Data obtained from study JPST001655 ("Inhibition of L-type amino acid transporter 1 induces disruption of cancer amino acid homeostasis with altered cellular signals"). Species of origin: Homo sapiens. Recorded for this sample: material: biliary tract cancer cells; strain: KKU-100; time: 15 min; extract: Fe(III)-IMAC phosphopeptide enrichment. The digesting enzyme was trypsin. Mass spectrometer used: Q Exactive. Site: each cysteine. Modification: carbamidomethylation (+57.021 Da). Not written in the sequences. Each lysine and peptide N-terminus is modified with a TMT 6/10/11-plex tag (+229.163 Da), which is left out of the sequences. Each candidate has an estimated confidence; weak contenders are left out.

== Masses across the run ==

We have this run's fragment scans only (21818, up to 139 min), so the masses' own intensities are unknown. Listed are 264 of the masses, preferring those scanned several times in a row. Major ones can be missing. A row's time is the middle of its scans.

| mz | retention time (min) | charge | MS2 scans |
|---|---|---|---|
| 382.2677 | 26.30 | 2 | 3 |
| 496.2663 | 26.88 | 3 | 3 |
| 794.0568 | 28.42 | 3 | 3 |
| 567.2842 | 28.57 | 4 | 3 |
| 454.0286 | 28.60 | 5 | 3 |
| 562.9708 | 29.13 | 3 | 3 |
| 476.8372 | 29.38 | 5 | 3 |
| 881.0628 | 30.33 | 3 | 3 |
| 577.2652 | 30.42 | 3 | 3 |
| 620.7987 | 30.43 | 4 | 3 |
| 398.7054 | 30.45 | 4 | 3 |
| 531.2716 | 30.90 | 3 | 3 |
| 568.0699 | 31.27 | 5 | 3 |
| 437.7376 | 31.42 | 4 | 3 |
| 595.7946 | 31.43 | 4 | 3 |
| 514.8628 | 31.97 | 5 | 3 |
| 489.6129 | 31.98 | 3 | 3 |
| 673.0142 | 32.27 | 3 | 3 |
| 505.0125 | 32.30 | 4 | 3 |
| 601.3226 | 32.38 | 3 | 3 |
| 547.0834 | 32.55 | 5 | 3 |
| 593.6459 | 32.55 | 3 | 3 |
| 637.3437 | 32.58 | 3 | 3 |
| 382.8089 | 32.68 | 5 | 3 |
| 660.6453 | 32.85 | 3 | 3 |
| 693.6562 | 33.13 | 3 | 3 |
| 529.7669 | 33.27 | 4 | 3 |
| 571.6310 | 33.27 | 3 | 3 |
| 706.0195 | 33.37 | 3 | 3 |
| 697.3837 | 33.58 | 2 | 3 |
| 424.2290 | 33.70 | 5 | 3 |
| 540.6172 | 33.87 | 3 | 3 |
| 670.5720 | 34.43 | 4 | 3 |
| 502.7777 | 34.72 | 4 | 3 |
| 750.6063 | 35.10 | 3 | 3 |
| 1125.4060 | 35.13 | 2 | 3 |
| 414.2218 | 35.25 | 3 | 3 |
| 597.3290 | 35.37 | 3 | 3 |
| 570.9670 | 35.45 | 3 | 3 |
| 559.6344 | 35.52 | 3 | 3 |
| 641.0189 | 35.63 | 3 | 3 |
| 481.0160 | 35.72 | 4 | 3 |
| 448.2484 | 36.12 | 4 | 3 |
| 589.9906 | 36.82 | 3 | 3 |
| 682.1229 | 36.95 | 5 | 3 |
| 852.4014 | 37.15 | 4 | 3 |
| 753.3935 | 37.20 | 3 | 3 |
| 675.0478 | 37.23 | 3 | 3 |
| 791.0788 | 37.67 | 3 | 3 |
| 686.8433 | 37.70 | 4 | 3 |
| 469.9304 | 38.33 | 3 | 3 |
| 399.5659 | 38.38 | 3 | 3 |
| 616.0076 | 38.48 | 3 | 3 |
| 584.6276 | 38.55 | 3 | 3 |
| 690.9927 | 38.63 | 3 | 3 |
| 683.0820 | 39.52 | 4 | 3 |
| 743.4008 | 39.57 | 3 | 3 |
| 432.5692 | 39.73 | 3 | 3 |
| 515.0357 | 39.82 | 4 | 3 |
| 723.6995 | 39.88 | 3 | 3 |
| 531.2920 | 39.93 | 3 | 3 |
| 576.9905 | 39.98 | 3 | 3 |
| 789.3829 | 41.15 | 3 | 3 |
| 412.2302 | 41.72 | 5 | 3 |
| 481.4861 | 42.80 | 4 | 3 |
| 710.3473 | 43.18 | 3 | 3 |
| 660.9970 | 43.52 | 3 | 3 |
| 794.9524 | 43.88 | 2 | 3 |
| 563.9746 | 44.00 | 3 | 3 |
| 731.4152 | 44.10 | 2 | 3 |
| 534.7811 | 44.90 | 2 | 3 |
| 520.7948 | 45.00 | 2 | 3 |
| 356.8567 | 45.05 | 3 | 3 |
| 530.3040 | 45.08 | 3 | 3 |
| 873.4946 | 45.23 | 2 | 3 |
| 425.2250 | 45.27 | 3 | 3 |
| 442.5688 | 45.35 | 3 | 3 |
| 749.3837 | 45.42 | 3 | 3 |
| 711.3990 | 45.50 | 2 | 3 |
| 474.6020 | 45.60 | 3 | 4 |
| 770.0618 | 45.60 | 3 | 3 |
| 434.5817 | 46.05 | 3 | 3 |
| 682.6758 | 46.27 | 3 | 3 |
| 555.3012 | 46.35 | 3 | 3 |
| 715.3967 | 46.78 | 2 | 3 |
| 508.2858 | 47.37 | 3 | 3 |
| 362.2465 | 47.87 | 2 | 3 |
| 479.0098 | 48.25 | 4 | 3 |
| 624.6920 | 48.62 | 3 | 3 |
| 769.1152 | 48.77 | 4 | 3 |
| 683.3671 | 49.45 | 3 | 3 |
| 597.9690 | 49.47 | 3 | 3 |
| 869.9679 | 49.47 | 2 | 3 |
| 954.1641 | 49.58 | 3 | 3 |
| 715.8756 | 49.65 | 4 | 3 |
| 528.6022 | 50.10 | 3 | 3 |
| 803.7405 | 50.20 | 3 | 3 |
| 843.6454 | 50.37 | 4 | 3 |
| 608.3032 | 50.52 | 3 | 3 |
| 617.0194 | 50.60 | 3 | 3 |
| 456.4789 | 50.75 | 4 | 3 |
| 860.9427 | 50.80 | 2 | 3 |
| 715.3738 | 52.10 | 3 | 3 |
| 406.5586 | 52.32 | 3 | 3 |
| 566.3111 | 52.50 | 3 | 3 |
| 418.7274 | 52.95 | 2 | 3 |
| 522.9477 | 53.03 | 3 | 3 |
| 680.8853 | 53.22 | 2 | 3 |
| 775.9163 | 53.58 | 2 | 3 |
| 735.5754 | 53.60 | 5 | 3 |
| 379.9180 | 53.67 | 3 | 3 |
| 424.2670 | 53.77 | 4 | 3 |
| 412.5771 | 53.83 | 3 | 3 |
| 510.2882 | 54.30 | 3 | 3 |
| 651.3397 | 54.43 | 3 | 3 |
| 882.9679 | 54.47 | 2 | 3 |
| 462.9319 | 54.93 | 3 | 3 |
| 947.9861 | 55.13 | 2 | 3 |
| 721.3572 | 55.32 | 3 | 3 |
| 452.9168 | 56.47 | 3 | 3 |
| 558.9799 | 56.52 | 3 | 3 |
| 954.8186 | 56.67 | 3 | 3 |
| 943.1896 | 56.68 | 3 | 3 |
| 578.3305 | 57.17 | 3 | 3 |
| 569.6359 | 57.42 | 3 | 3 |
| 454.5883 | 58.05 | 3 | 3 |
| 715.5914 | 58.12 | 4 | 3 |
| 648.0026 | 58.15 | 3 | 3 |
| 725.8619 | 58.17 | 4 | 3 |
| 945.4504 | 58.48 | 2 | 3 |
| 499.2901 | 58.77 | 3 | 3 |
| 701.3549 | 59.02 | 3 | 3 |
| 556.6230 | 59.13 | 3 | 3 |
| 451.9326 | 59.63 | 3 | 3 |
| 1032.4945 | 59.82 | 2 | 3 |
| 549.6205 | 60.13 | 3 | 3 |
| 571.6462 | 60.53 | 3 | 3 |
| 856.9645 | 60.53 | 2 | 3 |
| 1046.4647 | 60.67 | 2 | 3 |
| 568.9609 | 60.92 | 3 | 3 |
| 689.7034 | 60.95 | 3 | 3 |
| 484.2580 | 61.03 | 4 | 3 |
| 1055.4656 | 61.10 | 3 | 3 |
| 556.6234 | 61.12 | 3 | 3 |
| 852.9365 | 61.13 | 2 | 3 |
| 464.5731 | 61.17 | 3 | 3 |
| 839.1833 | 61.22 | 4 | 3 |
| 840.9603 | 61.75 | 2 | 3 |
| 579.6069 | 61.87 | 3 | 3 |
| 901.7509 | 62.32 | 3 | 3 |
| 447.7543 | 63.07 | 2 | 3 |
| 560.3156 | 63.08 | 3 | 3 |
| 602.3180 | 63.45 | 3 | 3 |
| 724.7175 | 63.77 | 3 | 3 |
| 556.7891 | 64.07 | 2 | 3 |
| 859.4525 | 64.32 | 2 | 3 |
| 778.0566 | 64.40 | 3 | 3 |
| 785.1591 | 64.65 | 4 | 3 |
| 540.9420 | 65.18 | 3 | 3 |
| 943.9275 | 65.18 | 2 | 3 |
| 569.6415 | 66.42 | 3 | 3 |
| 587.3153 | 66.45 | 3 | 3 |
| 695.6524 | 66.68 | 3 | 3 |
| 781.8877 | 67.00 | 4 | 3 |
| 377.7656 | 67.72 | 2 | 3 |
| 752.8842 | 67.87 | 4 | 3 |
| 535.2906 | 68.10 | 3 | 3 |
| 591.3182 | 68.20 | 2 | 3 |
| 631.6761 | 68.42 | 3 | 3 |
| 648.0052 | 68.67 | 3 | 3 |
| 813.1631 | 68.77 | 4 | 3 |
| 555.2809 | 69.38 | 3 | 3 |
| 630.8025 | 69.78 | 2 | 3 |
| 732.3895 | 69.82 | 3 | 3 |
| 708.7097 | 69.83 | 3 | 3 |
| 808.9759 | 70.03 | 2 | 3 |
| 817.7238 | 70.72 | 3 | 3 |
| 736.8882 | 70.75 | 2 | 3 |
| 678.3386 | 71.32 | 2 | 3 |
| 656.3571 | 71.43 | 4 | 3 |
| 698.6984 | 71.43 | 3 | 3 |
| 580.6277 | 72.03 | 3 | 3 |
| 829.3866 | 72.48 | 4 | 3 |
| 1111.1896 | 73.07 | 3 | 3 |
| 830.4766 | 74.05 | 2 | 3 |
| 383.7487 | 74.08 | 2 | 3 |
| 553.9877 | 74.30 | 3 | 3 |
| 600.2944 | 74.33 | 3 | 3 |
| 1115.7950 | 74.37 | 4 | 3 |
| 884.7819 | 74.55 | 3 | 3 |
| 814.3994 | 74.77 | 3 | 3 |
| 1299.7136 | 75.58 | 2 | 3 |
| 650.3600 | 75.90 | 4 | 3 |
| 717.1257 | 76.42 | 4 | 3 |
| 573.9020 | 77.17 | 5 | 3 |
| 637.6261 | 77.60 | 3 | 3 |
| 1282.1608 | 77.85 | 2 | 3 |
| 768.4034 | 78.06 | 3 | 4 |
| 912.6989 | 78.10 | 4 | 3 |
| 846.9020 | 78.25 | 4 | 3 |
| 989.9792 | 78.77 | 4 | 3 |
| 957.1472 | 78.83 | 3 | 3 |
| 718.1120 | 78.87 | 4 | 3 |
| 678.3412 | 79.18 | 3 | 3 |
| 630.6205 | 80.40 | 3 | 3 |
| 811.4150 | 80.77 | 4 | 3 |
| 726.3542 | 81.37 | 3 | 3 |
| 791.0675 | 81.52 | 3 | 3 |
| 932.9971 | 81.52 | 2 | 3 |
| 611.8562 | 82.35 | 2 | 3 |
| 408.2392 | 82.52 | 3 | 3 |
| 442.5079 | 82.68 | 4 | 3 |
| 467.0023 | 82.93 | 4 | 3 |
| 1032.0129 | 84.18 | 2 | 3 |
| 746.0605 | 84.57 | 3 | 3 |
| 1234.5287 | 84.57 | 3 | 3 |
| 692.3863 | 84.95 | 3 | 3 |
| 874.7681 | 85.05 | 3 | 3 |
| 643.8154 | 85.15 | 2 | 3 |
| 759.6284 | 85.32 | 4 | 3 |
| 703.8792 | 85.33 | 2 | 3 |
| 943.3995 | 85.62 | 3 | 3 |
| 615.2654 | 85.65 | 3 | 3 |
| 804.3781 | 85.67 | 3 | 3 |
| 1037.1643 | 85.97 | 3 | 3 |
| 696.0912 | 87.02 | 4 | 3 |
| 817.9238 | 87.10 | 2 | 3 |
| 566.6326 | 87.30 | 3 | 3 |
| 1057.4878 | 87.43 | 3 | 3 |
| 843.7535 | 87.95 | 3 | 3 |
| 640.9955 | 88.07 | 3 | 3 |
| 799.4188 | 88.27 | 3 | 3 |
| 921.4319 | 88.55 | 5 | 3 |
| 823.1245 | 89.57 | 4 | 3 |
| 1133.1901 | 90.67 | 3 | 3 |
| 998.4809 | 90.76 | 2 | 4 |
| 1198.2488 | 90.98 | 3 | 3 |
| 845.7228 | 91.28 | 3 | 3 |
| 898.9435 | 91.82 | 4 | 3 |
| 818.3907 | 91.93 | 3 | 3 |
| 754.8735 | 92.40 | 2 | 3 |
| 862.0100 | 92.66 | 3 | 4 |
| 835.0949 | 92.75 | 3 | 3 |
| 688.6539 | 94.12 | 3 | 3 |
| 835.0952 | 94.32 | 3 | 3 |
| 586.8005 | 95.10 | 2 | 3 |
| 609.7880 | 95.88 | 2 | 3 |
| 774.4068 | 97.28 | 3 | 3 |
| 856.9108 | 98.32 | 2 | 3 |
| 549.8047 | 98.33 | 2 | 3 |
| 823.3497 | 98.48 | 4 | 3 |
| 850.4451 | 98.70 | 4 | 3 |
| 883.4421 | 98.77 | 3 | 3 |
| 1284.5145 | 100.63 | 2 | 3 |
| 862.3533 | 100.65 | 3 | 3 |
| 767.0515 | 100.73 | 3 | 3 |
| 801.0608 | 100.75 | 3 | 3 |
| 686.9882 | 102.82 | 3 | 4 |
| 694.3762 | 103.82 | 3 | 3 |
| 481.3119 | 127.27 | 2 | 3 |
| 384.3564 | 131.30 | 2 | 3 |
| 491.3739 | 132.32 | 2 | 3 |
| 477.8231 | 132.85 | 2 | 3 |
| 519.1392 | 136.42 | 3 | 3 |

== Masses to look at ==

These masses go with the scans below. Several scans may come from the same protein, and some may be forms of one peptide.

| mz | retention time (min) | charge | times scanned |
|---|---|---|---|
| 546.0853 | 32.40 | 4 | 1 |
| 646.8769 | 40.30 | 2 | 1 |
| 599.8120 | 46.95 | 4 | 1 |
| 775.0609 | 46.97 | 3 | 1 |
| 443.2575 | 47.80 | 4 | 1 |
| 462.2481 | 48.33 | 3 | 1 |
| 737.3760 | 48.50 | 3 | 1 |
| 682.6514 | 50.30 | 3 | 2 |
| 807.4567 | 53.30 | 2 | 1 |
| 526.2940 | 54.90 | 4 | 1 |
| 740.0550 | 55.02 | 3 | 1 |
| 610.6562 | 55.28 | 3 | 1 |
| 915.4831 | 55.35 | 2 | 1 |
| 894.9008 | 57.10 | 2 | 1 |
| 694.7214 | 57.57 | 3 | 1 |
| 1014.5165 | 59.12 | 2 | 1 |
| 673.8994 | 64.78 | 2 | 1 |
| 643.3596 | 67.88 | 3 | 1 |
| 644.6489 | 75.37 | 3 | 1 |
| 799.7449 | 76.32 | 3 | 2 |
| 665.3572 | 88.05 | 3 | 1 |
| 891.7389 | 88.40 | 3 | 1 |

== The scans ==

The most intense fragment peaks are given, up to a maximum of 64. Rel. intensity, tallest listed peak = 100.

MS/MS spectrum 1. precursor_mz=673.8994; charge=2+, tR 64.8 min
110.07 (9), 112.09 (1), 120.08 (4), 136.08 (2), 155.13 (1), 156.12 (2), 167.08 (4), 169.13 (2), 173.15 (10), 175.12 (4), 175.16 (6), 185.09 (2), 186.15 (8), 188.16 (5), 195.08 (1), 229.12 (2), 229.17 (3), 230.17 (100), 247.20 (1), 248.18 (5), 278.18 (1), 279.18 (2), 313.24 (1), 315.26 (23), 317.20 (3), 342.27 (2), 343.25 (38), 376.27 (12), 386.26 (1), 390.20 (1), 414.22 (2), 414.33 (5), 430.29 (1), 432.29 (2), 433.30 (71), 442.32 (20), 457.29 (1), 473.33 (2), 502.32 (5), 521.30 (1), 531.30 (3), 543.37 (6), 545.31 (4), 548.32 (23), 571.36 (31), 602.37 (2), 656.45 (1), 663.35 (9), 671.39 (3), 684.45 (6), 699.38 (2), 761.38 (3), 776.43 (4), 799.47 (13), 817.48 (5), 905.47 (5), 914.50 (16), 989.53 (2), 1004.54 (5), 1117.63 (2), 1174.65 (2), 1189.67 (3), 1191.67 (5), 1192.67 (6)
Peak identities:
376.27 → y1
433.30 → y2
548.32 → y3
1004.54 → y6
343.25 → b1
799.47 → b4
914.50 → b5
531.30 → y3-NH3
315.26 → a1
110.07 → immonium H
112.09 → immonium R-NH3
136.08 → immonium Y
230.17 → cleaved tag
What it could be:
  IYHRDGK (confidence 95%)
Source protein: Phosphatidylinositol 3-kinase regulatory subunit gamma (PIK3R3, Q92569)

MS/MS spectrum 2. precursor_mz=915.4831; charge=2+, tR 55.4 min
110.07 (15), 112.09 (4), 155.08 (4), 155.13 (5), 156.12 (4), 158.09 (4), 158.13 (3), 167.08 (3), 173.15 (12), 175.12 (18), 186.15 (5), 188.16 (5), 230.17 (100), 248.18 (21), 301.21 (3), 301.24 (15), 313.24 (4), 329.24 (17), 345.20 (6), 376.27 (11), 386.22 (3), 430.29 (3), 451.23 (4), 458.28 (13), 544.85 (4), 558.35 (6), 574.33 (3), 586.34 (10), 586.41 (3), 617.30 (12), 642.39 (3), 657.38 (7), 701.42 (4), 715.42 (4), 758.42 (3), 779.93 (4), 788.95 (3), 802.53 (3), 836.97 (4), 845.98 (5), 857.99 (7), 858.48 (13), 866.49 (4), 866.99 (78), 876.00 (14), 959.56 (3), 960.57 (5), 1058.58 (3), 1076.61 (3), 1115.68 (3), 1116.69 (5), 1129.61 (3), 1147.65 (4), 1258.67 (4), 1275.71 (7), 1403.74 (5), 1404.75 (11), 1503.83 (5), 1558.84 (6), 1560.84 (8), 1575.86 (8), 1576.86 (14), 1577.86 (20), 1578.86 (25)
Peak identities:
175.12 → y1
451.23 → y3
329.24 → b1
458.28 → b2
586.34 → b3
657.38 → b4
758.42 → b5
1115.68 → b6
558.35 → b6++
158.09 → y1-NH3
617.30 → y5-H3PO4
1403.74 → y10-H3PO4
301.24 → a1
430.29 → a2
866.49 → prec-H3PO4++
112.09 → immonium R-NH3
230.17 → cleaved tag
What it could be:
  VEQATKPS(ph)FER (confidence 99%)
Source protein: RNA binding motif protein, X-linked-like-1 (RBMXL1, Q96E39)

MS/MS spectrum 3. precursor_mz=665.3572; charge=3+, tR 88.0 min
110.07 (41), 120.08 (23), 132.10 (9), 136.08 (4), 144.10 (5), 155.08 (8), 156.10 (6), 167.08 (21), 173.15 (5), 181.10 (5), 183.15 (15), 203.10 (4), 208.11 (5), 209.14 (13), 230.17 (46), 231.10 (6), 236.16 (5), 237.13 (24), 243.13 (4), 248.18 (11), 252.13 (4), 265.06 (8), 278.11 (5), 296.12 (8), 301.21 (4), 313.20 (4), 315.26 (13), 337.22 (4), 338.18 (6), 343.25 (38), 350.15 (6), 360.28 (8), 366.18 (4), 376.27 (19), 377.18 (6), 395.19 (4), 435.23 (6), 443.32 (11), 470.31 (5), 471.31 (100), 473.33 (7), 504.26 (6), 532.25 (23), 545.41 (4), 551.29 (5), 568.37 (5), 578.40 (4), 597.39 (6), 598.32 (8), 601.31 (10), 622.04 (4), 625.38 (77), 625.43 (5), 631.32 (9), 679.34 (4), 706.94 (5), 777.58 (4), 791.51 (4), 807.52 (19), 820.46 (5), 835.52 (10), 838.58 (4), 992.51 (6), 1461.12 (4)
Peak identities:
132.10 → y1
598.32 → y5
343.25 → b1
471.31 → b2
568.37 → b3
625.38 → b4
835.52 → b6
243.13 → y2-H2O
315.26 → a1
443.32 → a2
597.39 → a4
807.52 → a6
155.08 → int(PG)
203.10 → int(TE-CO)
209.14 → int(VH-CO)
231.10 → int(TE)
237.13 → int(VH)
252.13 → int(PGP)
265.06 → int(PS(ph))
338.18 → int(TVH)
435.23 → int(PTVH)
110.07 → immonium H
230.17 → cleaved tag
What it could be:
  LQPGPLPS(ph)PTVHVTEL (confidence 75%)
  LQPGPLPSPT(ph)VHVTEL (confidence 10%)
These differ only in where the modification sits.
Source protein: Wilms tumor protein 1-interacting protein (WTIP, A6NIX2)

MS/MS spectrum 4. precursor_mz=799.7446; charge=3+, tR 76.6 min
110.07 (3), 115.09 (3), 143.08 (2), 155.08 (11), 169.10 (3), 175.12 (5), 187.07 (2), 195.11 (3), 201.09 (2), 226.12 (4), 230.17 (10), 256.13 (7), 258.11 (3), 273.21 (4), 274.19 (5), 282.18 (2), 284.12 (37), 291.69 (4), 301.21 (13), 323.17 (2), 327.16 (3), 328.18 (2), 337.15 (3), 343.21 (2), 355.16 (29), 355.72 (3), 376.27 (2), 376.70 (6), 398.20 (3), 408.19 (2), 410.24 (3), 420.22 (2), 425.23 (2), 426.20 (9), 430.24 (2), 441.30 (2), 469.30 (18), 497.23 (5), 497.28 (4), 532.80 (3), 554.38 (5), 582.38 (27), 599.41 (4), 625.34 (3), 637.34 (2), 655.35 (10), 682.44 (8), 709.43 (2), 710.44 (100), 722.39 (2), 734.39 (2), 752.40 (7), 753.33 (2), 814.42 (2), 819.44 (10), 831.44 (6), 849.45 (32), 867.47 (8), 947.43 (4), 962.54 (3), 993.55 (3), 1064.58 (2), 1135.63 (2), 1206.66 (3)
Peak identities:
175.12 → y1
274.19 → y2
753.33 → y6
947.43 → y8
301.21 → b1
469.30 → b3
582.38 → b4
710.44 → b5
993.55 → b8
1064.58 → b9
1135.63 → b10
1206.66 → b11
343.21 → y3-H3PO4
430.24 → y4-H3PO4
655.35 → y6-H3PO4
328.18 → y6-H3PO4++
752.40 → y7-H3PO4
376.70 → y7-H3PO4++
849.45 → y8-H3PO4
425.23 → y8-H3PO4++
962.54 → y9-H3PO4
273.21 → a1
441.30 → a3
554.38 → a4
682.44 → a5
115.09 → int(AA-CO)
143.08 → int(AA)
155.08 → int(PG)
169.10 → int(PA)
187.07 → int(GE)
195.11 → int(PP)
201.09 → int(EA)
226.12 → int(QP)
258.11 → int(GEA)
282.18 → int(PAL)
284.12 → int(PGE)
323.17 → int(PPQ)
355.16 → int(PGEA)
410.24 → int(PALQ)
420.22 → int(PPPQ)
426.20 → int(PGEAA)
497.23 → int(PGEAAA)
230.17 → cleaved tag
What it could be:
  APALQPGEAAAMIPPPQSS(ph)VR (confidence 85%)
  APALQPGEAAAMIPPPQS(ph)SVR (confidence 15%)
These differ only in where the modification sits.
Source protein: Isoform 4 of Uncharacterized protein C1orf159 (C1orf159, Q96HA4-4)

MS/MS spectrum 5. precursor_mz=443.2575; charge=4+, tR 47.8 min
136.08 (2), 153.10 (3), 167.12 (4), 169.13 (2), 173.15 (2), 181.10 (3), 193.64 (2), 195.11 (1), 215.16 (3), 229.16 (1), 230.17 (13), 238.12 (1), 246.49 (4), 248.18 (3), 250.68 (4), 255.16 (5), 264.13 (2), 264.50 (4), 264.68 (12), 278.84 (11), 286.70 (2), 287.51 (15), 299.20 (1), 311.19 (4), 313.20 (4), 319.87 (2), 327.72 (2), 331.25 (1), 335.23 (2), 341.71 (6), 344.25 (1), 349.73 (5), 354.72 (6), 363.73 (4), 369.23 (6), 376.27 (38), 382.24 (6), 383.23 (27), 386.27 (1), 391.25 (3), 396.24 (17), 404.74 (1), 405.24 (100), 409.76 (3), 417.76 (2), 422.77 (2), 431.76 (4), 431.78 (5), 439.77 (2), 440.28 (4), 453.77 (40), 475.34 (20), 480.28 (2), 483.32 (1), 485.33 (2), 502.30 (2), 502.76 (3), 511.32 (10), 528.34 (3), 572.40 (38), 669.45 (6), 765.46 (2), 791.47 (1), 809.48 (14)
Peak identities:
376.27 → y1
475.34 → y2
572.40 → y3
286.70 → y3++
669.45 → y4
335.23 → y4++
386.27 → b1
193.64 → b1++
229.16 → b2++
528.34 → b3
264.68 → b3++
313.20 → b4++
363.73 → b5++
502.76 → b7++
440.28 → b2-NH3
511.32 → b3-NH3
354.72 → b5-H2O++
809.48 → b6-H3PO4
405.24 → b6-H3PO4++
453.77 → b7-H3PO4++
502.30 → b8-H3PO4++
167.12 → int(PP-CO)
195.11 → int(PP)
230.17 → cleaved tag
What it could be:
  RAAPTT(ph)PPPPVK (confidence 70%)
  RAAPT(ph)TPPPPVK (confidence 30%)
These differ only in where the modification sits.
Source protein: NCK-interacting protein with SH3 domain (NCKIPSD, Q9NZQ3)

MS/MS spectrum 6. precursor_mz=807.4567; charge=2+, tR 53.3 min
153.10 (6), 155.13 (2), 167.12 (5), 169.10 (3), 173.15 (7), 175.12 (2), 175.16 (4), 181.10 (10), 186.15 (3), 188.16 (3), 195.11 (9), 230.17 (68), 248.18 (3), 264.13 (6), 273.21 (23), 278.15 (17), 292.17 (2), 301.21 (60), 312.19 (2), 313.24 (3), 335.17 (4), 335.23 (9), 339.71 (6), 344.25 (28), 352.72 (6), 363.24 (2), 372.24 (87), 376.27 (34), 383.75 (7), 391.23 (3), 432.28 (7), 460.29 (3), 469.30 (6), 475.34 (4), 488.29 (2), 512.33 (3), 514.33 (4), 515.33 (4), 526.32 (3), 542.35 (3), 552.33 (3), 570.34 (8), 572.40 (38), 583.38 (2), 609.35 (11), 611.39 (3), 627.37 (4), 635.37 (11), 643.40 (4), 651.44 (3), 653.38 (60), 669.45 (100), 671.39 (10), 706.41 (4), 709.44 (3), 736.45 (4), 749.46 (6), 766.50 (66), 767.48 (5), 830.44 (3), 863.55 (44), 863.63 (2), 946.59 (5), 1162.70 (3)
Peak identities:
376.27 → y1
475.34 → y2
572.40 → y3
669.45 → y4
766.50 → y5
383.75 → y5++
863.55 → y6
432.28 → y6++
301.21 → b1
372.24 → b2
469.30 → b3
570.34 → b4
651.44 → y4-H2O
946.59 → y7-H3PO4
552.33 → b4-H2O
653.38 → b5-H3PO4
273.21 → a1
344.25 → a2
542.35 → a4
167.12 → int(PP-CO)
169.10 → int(AP)
195.11 → int(PP)
292.17 → int(PPP)
391.23 → int(PPPV)
488.29 → int(PPPPV)
230.17 → cleaved tag
What it could be:
  AAPTT(ph)PPPPVK (confidence 99%)
Source protein: NCK-interacting protein with SH3 domain (NCKIPSD, Q9NZQ3)

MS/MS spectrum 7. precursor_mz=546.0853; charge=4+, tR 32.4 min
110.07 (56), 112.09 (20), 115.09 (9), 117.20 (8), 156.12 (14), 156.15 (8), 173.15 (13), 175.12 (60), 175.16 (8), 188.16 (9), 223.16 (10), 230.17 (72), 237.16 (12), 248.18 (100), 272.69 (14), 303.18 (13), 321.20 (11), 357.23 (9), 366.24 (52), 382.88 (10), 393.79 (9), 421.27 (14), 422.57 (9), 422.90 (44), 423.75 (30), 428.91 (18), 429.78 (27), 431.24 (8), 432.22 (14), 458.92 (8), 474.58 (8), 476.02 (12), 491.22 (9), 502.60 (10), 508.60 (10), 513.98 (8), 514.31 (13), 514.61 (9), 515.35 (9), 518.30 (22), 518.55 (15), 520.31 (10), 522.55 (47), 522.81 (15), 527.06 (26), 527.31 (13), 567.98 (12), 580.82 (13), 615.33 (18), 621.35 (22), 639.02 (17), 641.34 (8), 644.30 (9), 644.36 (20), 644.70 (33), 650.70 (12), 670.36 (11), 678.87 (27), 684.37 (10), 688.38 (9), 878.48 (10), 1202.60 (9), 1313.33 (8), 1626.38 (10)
Peak identities: no assignments
What it could be: unknown

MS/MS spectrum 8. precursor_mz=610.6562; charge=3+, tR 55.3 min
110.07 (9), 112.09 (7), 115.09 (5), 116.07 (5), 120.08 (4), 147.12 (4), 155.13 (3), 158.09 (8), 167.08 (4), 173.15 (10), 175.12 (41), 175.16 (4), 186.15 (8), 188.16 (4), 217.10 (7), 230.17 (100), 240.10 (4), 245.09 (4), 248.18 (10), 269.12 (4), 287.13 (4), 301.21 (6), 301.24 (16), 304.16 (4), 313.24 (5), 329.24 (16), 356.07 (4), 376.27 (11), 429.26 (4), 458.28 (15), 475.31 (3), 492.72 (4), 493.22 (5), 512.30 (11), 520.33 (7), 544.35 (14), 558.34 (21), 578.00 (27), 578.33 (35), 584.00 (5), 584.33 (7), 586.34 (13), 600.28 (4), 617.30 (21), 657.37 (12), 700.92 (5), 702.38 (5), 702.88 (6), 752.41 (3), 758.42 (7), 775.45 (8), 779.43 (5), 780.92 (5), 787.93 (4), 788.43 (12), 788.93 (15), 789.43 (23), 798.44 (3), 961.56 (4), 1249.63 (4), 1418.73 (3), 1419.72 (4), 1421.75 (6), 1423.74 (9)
The same neutral mass as scan 2, in a different charge state and at about the same time. Recurring here: scan 2's b1, b2, b3, b4, b5, b6++ and y1.
Peak identities:
175.12 → y1
304.16 → y2
329.24 → b1
458.28 → b2
586.34 → b3
657.37 → b4
758.42 → b5
558.34 → b6++
158.09 → y1-NH3
287.13 → y2-NH3
617.30 → y5-H3PO4
702.38 → y10-H3PO4++
301.24 → a1
578.00 → prec-H3PO4+++
112.09 → immonium R-NH3
120.08 → immonium F
230.17 → cleaved tag
578.33 → prec-H3PO4+++ iso1
702.88 → y10-H3PO4++ iso1
What it could be:
  VEQATKPS(ph)FER (confidence 99%)
Source protein: RNA binding motif protein, X-linked-like-1 (RBMXL1, Q96E39)

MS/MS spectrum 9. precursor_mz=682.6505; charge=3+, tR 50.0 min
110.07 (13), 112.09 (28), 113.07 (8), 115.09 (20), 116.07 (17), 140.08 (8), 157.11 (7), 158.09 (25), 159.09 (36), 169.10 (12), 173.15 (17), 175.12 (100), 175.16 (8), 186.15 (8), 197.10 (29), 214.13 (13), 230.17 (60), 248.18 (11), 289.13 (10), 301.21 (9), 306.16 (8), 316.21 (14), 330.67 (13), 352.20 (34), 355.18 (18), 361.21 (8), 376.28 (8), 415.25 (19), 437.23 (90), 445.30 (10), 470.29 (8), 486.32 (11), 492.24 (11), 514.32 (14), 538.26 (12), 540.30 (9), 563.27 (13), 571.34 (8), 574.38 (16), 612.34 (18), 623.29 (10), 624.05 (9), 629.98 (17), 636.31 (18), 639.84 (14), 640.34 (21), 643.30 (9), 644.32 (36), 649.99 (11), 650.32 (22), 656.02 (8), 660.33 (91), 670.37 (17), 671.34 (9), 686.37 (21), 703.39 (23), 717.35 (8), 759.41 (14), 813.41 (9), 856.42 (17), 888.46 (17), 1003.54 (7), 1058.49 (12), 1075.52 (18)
Peak identities:
175.12 → y1
306.16 → y2
492.24 → y3
563.27 → y4
660.33 → y5
330.67 → y5++
437.23 → y7++
703.39 → b4
352.20 → b4++
157.11 → y1-H2O
158.09 → y1-NH3
289.13 → y2-NH3
643.30 → y5-NH3
856.42 → y7-NH3
623.29 → y11-H3PO4++
470.29 → b2-NH3
571.34 → b3-NH3
686.37 → b4-NH3
1075.52 → b8-H3PO4
538.26 → b8-H3PO4++
649.99 → prec-H3PO4+++
169.10 → int(PA)
214.13 → int(GR)
355.18 → int(PAW)
112.09 → immonium R-NH3
159.09 → immonium W
230.17 → cleaved tag
650.32 → prec-H3PO4+++ iso1
What it could be:
  TRTDSTS(ph)DGRPAWMR (confidence 35%)
  TRTDS(ph)TSDGRPAWMR (confidence 35%)
  TRTDST(ph)SDGRPAWMR (confidence 25%)
These differ only in where the modification sits.
Source protein: Cytoplasmic dynein 1 heavy chain 1 (DYNC1H1, Q14204)

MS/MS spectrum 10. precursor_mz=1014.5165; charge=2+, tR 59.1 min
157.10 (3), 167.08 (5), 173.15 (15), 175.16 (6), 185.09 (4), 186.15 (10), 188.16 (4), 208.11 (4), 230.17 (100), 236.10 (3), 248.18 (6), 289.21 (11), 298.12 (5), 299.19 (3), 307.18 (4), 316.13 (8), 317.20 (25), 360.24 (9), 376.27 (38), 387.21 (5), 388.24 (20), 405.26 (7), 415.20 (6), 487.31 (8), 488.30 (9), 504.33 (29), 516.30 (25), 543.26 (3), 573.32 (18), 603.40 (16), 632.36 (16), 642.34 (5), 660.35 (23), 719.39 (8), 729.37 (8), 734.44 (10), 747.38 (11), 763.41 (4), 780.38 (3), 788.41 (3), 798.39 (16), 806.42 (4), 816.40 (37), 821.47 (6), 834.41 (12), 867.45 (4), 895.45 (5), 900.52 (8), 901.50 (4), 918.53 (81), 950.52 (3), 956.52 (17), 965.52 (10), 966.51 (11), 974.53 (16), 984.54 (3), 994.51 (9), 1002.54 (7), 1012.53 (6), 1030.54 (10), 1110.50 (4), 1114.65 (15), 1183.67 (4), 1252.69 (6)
Peak identities:
376.27 → y1
504.33 → y2
603.40 → y3
734.44 → y4
821.47 → y5
918.53 → y6
1114.65 → y8
317.20 → b1
388.24 → b2
516.30 → b3
573.32 → b4
660.35 → b5
747.38 → b6
1110.50 → b9
487.31 → y2-NH3
900.52 → y6-H2O
901.50 → y6-NH3
1183.67 → y9-H3PO4
642.34 → b5-H2O
729.37 → b6-H2O
816.40 → b7-H3PO4
1012.53 → b9-H3PO4
289.21 → a1
360.24 → a2
488.30 → a3
632.36 → a5
719.39 → a6
965.52 → prec-H3PO4++
157.10 → int(PS-CO)
167.08 → int(PS-H2O)
185.09 → int(PS)
298.12 → int(PSM-H2O)
316.13 → int(PSM)
415.20 → int(VPSM)
543.26 → int(PSMVQ)
230.17 → cleaved tag
What it could be:
  SAQGSSS(ph)PVPSMVQK (confidence 98%)
Source protein: Nuclear pore complex protein Nup214 (NUP214, P35658)

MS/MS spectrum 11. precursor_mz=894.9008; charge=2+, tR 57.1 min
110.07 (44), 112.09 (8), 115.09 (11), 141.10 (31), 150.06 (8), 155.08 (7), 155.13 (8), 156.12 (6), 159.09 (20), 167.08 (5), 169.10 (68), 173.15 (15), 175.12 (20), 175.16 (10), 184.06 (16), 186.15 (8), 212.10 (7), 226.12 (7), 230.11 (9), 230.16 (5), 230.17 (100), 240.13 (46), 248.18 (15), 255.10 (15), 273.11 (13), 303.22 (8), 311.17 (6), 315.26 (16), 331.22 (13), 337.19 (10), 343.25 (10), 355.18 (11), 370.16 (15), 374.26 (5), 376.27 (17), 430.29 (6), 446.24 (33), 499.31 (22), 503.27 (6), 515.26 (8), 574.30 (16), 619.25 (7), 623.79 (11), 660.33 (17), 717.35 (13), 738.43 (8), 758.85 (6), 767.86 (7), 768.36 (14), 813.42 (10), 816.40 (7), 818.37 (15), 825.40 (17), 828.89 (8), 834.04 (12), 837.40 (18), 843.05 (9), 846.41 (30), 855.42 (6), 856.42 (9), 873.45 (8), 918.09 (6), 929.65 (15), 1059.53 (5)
Peak identities:
175.12 → y1
660.33 → y5
873.45 → y7
331.22 → b1
446.24 → b2
856.42 → y7-NH3
515.26 → b3-H3PO4
818.37 → b6-H3PO4
758.85 → b12-H3PO4++
303.22 → a1
112.09 → immonium R-NH3
159.09 → immonium W
230.17 → cleaved tag
What it could be:
  TDS(ph)TSDGRPAWMR (confidence 65%)
  TDSTS(ph)DGRPAWMR (confidence 20%)
  TDST(ph)SDGRPAWMR (confidence 10%)
These differ only in where the modification sits.
Source protein: Cytoplasmic dynein 1 heavy chain 1 (DYNC1H1, Q14204)

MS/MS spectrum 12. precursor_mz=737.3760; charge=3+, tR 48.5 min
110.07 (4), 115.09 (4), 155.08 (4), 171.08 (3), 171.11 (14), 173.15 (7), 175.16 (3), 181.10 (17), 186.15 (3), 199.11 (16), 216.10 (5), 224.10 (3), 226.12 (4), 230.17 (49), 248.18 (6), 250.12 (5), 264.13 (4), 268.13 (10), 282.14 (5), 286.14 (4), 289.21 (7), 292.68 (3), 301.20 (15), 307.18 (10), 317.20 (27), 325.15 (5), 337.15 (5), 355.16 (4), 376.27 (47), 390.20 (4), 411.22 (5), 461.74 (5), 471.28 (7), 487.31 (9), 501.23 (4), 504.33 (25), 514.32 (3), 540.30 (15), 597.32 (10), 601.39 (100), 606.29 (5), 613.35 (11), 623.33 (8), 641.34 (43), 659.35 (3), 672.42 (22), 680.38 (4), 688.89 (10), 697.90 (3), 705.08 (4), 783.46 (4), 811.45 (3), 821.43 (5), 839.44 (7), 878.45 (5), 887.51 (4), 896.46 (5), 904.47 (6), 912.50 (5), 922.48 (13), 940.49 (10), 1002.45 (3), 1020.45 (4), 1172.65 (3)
Peak identities:
376.27 → y1
504.33 → y2
601.39 → y3
301.20 → y3++
672.42 → y4
887.51 → y6
1172.65 → y9
317.20 → b1
471.28 → b3
659.35 → b5
487.31 → y2-NH3
292.68 → y3-NH3++
783.46 → y5-NH3
821.43 → y14-H3PO4++
540.30 → b4-H2O
641.34 → b5-H2O
839.44 → b7-H2O
940.49 → b8-H3PO4
1020.45 → b8-H2O
289.21 → a1
155.08 → int(PG)
171.11 → int(TP-CO)
181.10 → int(TP-H2O)
199.11 → int(TP)
216.10 → int(SQ)
226.12 → int(PQ)
268.13 → int(STP-H2O)
286.14 → int(STP)
501.23 → int(PTSSQ)
230.17 → cleaved tag
What it could be:
  SPGSTPTT(ph)PTSSQAPQK (confidence 30%)
  SPGST(ph)PTTPTSSQAPQK (confidence 30%)
  SPGSTPT(ph)TPTSSQAPQK (confidence 20%)
  SPGS(ph)TPTTPTSSQAPQK (confidence 15%)
These differ only in where the modification sits.
Source protein: Nuclear pore complex protein Nup214 (NUP214, P35658)

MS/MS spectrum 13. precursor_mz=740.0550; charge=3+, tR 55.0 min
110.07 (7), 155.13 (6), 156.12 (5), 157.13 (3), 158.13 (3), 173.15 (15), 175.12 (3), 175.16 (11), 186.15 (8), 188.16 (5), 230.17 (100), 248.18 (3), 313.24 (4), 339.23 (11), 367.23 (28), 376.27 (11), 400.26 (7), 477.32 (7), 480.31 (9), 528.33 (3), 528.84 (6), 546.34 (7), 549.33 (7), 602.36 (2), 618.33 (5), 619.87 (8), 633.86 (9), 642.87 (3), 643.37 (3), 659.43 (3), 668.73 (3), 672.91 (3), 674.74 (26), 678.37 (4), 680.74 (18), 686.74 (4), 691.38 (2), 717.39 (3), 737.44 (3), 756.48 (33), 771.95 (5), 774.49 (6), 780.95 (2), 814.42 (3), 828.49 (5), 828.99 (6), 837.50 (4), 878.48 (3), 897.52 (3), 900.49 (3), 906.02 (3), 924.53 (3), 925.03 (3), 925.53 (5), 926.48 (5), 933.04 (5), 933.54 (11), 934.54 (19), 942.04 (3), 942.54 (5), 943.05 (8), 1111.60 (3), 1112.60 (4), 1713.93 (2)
Peak identities:
376.27 → y1
477.32 → y2
367.23 → b1
480.31 → b2
546.34 → y3-H3PO4
659.43 → y4-H3PO4
756.48 → y5-H3PO4
672.91 → y9-H3PO4++
737.44 → y10-H3PO4++
549.33 → b3-H3PO4
678.37 → b4-H3PO4
633.86 → b8-H3PO4++
339.23 → a1
110.07 → immonium H
230.17 → cleaved tag
What it could be:
  HLS(ph)ESSGKPLS(ph)TK (confidence 95%)
Source protein: Mitotic interactor and substrate of PLK1 (MISP, Q8IVT2)

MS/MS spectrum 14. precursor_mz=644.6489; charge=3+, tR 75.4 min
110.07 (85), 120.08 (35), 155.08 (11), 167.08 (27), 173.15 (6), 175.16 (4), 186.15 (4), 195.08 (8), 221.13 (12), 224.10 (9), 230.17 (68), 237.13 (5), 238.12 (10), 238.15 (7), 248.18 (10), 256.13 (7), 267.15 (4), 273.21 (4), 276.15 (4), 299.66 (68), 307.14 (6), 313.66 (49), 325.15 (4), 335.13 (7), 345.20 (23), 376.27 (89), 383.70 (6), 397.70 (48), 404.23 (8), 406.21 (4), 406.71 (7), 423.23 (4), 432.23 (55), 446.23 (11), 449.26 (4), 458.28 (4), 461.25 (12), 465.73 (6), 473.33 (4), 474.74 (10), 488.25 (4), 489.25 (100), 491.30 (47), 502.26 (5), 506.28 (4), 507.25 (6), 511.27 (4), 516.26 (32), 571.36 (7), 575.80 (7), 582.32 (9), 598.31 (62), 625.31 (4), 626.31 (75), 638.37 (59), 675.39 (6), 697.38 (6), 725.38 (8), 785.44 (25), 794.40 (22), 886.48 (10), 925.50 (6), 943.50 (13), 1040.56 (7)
Peak identities:
376.27 → y1
491.30 → y2
638.37 → y3
785.44 → y4
886.48 → y5
943.50 → y6
1040.56 → y7
345.20 → b1
432.23 → b2
489.25 → b3
626.31 → b4
313.66 → b4++
725.38 → b5
925.50 → y6-H2O
794.40 → b6-H3PO4
397.70 → b6-H3PO4++
446.23 → b7-H3PO4++
474.74 → b8-H3PO4++
404.23 → a2
461.25 → a3
598.31 → a4
697.38 → a5
155.08 → int(PG)
237.13 → int(HV)
238.12 → int(PGT-H2O)
256.13 → int(PGT)
110.07 → immonium H
120.08 → immonium F
230.17 → cleaved tag
What it could be:
  DSGHVS(ph)PGTFFDK (confidence 99%)
Source protein: Transcriptional activator MN1 (MN1, Q10571)

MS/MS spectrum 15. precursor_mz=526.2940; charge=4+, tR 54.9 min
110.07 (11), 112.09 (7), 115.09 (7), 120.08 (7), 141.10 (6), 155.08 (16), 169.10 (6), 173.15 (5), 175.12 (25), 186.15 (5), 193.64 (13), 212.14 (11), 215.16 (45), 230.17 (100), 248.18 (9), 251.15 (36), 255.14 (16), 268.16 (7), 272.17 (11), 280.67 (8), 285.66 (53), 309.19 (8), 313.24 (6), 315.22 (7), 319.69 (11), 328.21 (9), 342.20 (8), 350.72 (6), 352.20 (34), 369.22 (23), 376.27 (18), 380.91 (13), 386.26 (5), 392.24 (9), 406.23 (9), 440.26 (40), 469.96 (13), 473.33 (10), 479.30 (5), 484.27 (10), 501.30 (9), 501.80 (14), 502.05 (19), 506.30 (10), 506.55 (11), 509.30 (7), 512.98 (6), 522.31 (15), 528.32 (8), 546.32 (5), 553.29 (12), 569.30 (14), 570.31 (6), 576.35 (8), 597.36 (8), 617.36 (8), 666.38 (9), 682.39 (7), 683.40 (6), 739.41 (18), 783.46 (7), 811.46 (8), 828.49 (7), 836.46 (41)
Peak identities:
175.12 → y1
272.17 → y2
369.22 → y3
440.26 → y4
569.30 → y5
682.39 → y6
739.41 → y7
836.46 → y8
597.36 → y9++
193.64 → b1++
501.30 → b2
251.15 → b2++
255.14 → y2-NH3
352.20 → y3-NH3
484.27 → b2-NH3
570.31 → b3-H3PO4
285.66 → b3-H3PO4++
683.40 → b4-H3PO4
342.20 → b4-H3PO4++
811.46 → b5-H3PO4
406.23 → b5-H3PO4++
501.80 → prec-H3PO4++++
141.10 → int(AP-CO)
155.08 → int(PG)
169.10 → int(AP)
268.16 → int(PGL)
112.09 → immonium R-NH3
230.17 → cleaved tag
502.05 → prec-H3PO4++++ iso1
What it could be:
  RDS(ph)LQKPGLEAPPR (confidence 99%)
Source protein: Serine/threonine-protein kinase LATS2 (LATS2, Q9NRM7)

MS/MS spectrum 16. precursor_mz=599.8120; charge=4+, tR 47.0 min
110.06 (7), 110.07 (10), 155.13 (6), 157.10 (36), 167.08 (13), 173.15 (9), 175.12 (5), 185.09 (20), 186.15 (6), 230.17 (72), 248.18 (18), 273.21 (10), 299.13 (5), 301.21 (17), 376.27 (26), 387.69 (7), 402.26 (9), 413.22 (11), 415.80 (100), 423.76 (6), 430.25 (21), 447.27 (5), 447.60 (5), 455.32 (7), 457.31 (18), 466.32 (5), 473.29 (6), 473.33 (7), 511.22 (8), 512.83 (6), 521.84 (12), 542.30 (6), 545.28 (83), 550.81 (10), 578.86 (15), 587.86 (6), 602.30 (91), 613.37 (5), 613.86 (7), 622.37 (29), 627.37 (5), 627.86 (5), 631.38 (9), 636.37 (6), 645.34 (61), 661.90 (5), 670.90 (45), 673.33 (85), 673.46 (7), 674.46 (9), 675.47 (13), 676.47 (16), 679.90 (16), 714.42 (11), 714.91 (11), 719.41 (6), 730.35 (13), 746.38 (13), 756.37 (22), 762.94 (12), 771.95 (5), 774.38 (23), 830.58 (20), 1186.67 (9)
Peak identities:
376.27 → y1
830.58 → y3
415.80 → y3++
301.21 → b1
430.25 → b2
545.28 → b3
602.30 → b4
673.33 → b5
774.38 → b6
457.31 → y4-H3PO4++
521.84 → y5-H3PO4++
578.86 → y6-H3PO4++
622.37 → y7-H3PO4++
670.90 → y8-H3PO4++
714.42 → y9-H3PO4++
762.94 → y10-H3PO4++
756.37 → b6-H2O
273.21 → a1
402.26 → a2
645.34 → a5
746.38 → a6
157.10 → int(PS-CO)
167.08 → int(PS-H2O)
185.09 → int(PS)
299.13 → int(PSN)
455.32 → int(PK)
230.17 → cleaved tag
714.91 → y9-H3PO4++ iso1
What it could be:
  AEDGATPSPSNET(ph)PKK (confidence 95%)
Source protein: Myristoylated alanine-rich C-kinase substrate (MARCKS, P29966)

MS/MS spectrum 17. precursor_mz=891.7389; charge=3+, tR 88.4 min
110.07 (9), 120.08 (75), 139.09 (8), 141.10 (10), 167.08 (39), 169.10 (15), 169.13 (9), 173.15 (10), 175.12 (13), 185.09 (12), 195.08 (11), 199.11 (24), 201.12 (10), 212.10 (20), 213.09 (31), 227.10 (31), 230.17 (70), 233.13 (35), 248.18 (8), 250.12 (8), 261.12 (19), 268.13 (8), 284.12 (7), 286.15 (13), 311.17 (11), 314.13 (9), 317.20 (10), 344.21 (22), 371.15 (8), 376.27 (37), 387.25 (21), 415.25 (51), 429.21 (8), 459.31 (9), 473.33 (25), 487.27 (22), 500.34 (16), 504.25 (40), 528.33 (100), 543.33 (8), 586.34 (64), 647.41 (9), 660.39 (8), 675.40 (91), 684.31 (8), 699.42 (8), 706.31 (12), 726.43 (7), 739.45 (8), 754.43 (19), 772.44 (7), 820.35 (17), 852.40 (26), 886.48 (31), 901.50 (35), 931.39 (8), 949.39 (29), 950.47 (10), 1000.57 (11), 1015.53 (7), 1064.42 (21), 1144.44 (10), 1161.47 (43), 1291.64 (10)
Peak identities:
175.12 → y1
504.25 → y4
706.31 → y6
820.35 → y7
949.39 → y8
1064.42 → y9
1161.47 → y10
344.21 → b1
415.25 → b2
528.33 → b3
675.40 → b4
772.44 → b5
901.50 → b6
1000.57 → b7
931.39 → y8-H2O
1144.44 → y10-NH3
387.25 → a2
500.34 → a3
647.41 → a4
185.09 → int(PD-CO)
199.11 → int(PT)
213.09 → int(PD)
227.10 → int(PE)
314.13 → int(TPD)
120.08 → immonium F
230.17 → cleaved tag
What it could be:
  NALFPEVFS(ph)PTPDENSDQNSR (confidence 65%)
  NALFPEVFSPT(ph)PDENSDQNSR (confidence 35%)
These differ only in where the modification sits.
Source protein: Mitotic interactor and substrate of PLK1 (MISP, Q8IVT2)

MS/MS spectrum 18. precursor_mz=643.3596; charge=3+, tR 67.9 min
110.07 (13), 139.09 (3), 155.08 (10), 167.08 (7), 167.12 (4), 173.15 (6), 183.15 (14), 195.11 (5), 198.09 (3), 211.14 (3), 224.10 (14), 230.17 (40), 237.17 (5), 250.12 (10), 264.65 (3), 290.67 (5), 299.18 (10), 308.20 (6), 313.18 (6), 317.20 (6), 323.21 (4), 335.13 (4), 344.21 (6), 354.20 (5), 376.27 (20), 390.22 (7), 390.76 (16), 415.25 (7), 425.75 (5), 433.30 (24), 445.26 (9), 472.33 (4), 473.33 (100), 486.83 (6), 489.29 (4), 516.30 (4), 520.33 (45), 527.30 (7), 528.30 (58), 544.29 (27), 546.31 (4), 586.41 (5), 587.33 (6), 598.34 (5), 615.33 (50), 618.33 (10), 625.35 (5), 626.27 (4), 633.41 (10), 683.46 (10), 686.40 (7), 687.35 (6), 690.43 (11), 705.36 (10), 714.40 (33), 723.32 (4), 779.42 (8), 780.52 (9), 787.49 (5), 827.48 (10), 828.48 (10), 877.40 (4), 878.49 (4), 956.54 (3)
Peak identities:
376.27 → y1
473.33 → y2
237.17 → y2++
586.41 → y3
683.46 → y4
780.52 → y5
390.76 → y5++
317.20 → b1
445.26 → b2
626.27 → b3
723.32 → b4
877.40 → b6
528.30 → b3-H3PO4
625.35 → b4-H3PO4
779.42 → b6-H3PO4
878.49 → b7-H3PO4
308.20 → int(PPI)
230.17 → cleaved tag
What it could be:
  SQT(ph)PPGVATPPIPK (confidence 99%)
Source protein: Mediator of RNA polymerase II transcription subunit 1 (MED1, Q15648)

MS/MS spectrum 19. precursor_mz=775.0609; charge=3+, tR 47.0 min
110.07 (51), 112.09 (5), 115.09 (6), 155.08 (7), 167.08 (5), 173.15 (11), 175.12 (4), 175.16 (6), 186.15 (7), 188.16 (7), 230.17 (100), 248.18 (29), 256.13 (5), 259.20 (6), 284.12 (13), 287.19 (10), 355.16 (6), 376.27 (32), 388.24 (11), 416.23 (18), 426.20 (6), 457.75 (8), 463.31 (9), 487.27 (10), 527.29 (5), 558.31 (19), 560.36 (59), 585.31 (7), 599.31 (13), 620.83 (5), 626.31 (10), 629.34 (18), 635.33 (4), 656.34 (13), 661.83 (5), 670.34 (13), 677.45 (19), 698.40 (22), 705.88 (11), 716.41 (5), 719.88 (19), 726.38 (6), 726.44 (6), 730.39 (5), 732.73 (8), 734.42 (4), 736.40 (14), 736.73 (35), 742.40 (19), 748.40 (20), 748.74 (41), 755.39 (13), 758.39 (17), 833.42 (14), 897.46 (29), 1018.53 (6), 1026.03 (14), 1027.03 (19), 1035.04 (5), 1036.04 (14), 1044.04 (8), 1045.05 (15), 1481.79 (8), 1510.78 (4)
Peak identities:
376.27 → y1
463.31 → y2
560.36 → y3
287.19 → b1
416.23 → b2
487.27 → b3
558.31 → b4
629.34 → b5
758.39 → b6
457.75 → b7++
599.31 → b10++
670.34 → b12++
719.88 → b13++
755.39 → b14++
716.41 → y5-H3PO4
897.46 → b7-NH3
626.31 → b11-NH3++
661.83 → b12-NH3++
833.42 → b16-H3PO4++
259.20 → a1
388.24 → a2
730.39 → a6
742.40 → prec-H3PO4+++
284.12 → int(PGE)
355.16 → int(PGEA)
426.20 → int(PGEAA)
112.09 → immonium R-NH3
230.17 → cleaved tag
What it could be:
  GEAAAERPGEAAVASS(ph)PSK (confidence 85%)
  GEAAAERPGEAAVAS(ph)SPSK (confidence 10%)
These differ only in where the modification sits.
Source protein: Myristoylated alanine-rich C-kinase substrate (MARCKS, P29966)

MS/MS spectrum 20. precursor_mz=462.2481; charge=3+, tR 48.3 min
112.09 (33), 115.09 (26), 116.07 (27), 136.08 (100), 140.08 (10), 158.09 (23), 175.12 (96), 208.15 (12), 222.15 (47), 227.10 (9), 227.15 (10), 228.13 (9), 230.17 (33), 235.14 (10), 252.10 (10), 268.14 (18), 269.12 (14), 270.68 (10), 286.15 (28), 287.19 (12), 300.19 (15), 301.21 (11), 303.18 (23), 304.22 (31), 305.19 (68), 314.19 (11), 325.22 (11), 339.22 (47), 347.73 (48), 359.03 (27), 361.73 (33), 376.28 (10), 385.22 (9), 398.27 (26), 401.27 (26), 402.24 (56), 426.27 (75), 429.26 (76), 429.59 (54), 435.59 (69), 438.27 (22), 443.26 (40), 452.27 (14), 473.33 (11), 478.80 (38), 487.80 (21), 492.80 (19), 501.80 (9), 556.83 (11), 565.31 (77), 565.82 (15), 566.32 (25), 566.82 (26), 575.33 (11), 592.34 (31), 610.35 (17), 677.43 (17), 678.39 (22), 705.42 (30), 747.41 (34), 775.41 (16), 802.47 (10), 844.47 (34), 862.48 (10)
Peak identities:
175.12 → y1
303.18 → y2
402.24 → y3
565.31 → y4
678.39 → y5
287.19 → b1
222.15 → b2++
270.68 → b3++
158.09 → y1-NH3
286.15 → y2-NH3
385.22 → y3-NH3
747.41 → y6-H3PO4
844.47 → y7-H3PO4
426.27 → b2-NH3
305.19 → b4-H3PO4++
361.73 → b5-H3PO4++
443.26 → b6-H3PO4++
492.80 → b7-H3PO4++
556.83 → b8-H3PO4++
429.59 → prec-H3PO4+++
228.13 → int(VQ)
112.09 → immonium R-NH3
136.08 → immonium Y
230.17 → cleaved tag
What it could be:
  GRPS(ph)LYVQR (confidence 99%)
Source protein: Mitotic interactor and substrate of PLK1 (MISP, Q8IVT2)

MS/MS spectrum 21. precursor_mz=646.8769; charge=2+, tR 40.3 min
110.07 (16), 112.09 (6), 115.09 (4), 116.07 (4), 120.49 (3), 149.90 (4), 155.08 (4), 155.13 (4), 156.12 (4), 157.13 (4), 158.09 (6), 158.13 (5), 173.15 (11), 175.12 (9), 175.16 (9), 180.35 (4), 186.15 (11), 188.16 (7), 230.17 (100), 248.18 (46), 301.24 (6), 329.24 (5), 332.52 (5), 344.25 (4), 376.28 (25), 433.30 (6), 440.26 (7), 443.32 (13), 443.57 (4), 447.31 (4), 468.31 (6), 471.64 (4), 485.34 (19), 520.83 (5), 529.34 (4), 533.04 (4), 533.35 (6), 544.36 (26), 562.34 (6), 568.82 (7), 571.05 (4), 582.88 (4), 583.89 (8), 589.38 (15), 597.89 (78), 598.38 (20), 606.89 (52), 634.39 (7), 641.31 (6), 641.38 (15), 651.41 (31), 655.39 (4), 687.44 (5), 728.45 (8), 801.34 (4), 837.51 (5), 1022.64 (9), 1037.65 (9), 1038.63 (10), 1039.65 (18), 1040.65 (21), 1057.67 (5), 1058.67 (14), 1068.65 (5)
Peak identities: no assignments
What it could be: unidentified

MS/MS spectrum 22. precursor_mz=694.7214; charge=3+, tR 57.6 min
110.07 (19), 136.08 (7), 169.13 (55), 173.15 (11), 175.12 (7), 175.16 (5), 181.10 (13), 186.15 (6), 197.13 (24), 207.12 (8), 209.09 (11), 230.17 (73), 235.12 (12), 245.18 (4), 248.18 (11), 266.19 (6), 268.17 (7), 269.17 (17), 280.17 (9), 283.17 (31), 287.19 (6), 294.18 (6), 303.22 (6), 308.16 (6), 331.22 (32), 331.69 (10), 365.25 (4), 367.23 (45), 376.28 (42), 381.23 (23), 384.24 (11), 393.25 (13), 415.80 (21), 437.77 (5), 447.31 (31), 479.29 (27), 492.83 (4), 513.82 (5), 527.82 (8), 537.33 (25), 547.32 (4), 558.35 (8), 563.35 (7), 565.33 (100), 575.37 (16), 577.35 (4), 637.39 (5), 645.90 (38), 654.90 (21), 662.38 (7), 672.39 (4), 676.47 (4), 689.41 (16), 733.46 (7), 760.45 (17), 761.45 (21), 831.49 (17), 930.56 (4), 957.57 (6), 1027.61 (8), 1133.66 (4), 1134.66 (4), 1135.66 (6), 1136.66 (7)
Peak identities:
376.28 → y1
447.31 → y2
575.37 → y3
689.41 → y4
760.45 → y5
831.49 → y6
930.56 → y7
1027.61 → y8
331.22 → b1
565.33 → b3
283.17 → b3++
662.38 → b4
331.69 → b4++
761.45 → b5
381.23 → b5++
437.77 → b6++
558.35 → y3-NH3
672.39 → y4-NH3
547.32 → b3-H2O
957.57 → b7-H3PO4
479.29 → b7-H3PO4++
527.82 → b8-H3PO4++
577.35 → b9-H3PO4++
303.22 → a1
537.33 → a3
733.46 → a5
169.13 → int(PV-CO)
197.13 → int(PV)
207.12 → int(PH-CO)
235.12 → int(PH)
268.17 → int(PVA)
110.07 → immonium H
230.17 → cleaved tag
What it could be:
  TPHPVLT(ph)PVAANQAK (confidence 99%)
Source protein: Nuclear pore complex protein Nup214 (NUP214, P35658)

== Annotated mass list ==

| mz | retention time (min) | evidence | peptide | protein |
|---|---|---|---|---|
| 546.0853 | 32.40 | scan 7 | unlabelled | - |
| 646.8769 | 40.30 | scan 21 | unlabelled | - |
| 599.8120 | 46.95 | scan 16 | AEDGATPSPSNET(ph)PKK | MARCKS |
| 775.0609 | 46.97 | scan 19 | GEAAAERPGEAAVASS(ph)PSK (site uncertain) | MARCKS |
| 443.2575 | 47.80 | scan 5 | RAAPTT(ph)PPPPVK (site uncertain) | NCKIPSD |
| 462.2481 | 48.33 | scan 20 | GRPS(ph)LYVQR | MISP |
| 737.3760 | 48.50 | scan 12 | SPGSTPTT(ph)PTSSQAPQK (site uncertain) | NUP214 |
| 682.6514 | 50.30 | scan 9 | TRTDSTS(ph)DGRPAWMR (site uncertain) | DYNC1H1 |
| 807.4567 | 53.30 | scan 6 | AAPTT(ph)PPPPVK | NCKIPSD |
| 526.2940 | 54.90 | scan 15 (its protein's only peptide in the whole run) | RDS(ph)LQKPGLEAPPR | LATS2 (rests on one peptide) |
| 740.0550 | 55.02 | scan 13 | HLS(ph)ESSGKPLS(ph)TK | MISP |
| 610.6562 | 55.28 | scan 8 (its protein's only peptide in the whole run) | VEQATKPS(ph)FER | RBMXL1 (rests on one peptide) |
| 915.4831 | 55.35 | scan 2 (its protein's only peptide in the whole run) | VEQATKPS(ph)FER | RBMXL1 (rests on one peptide) |
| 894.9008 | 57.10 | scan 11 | TDS(ph)TSDGRPAWMR (site uncertain) | DYNC1H1 |
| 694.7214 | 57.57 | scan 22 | TPHPVLT(ph)PVAANQAK | NUP214 |
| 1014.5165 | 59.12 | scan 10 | SAQGSSS(ph)PVPSMVQK | NUP214 |
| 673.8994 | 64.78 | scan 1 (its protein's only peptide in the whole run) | IYHRDGK | PIK3R3 (rests on one peptide) |
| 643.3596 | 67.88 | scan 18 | SQT(ph)PPGVATPPIPK | MED1 |
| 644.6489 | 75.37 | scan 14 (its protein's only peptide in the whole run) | DSGHVS(ph)PGTFFDK | MN1 (rests on one peptide) |
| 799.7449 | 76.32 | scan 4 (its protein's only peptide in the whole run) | APALQPGEAAAMIPPPQSS(ph)VR (site uncertain) | C1orf159 (rests on one peptide) |
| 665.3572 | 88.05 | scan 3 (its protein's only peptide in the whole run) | LQPGPLPS(ph)PTVHVTEL (site uncertain) | WTIP (rests on one peptide) |
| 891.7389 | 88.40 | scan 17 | NALFPEVFS(ph)PTPDENSDQNSR (site uncertain) | MISP |

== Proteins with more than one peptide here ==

- Scans 5 and 6: 2 peptides of NCK-interacting protein with SH3 domain (NCKIPSD, Q9NZQ3). These scans cover residues 176-187 of its 722 residues.
- Scans 9 and 11: 2 peptides of Cytoplasmic dynein 1 heavy chain 1 (DYNC1H1, Q14204). These scans cover residues 4364-4378 of its 4646 residues.
- Scans 10, 12 and 22: 3 peptides of Nuclear pore complex protein Nup214 (NUP214, P35658). These scans cover residues 430-446, 651-665 and 1150-1164 of its 2090 residues.
- Scans 13, 17 and 20: 3 peptides of Mitotic interactor and substrate of PLK1 (MISP, Q8IVT2). These scans cover residues 345-353, 469-481 and 567-587 of its 679 residues.
- Scans 16 and 19: 2 peptides of Myristoylated alanine-rich C-kinase substrate (MARCKS, P29966). These scans cover residues 12-30 and 138-153 of its 332 residues.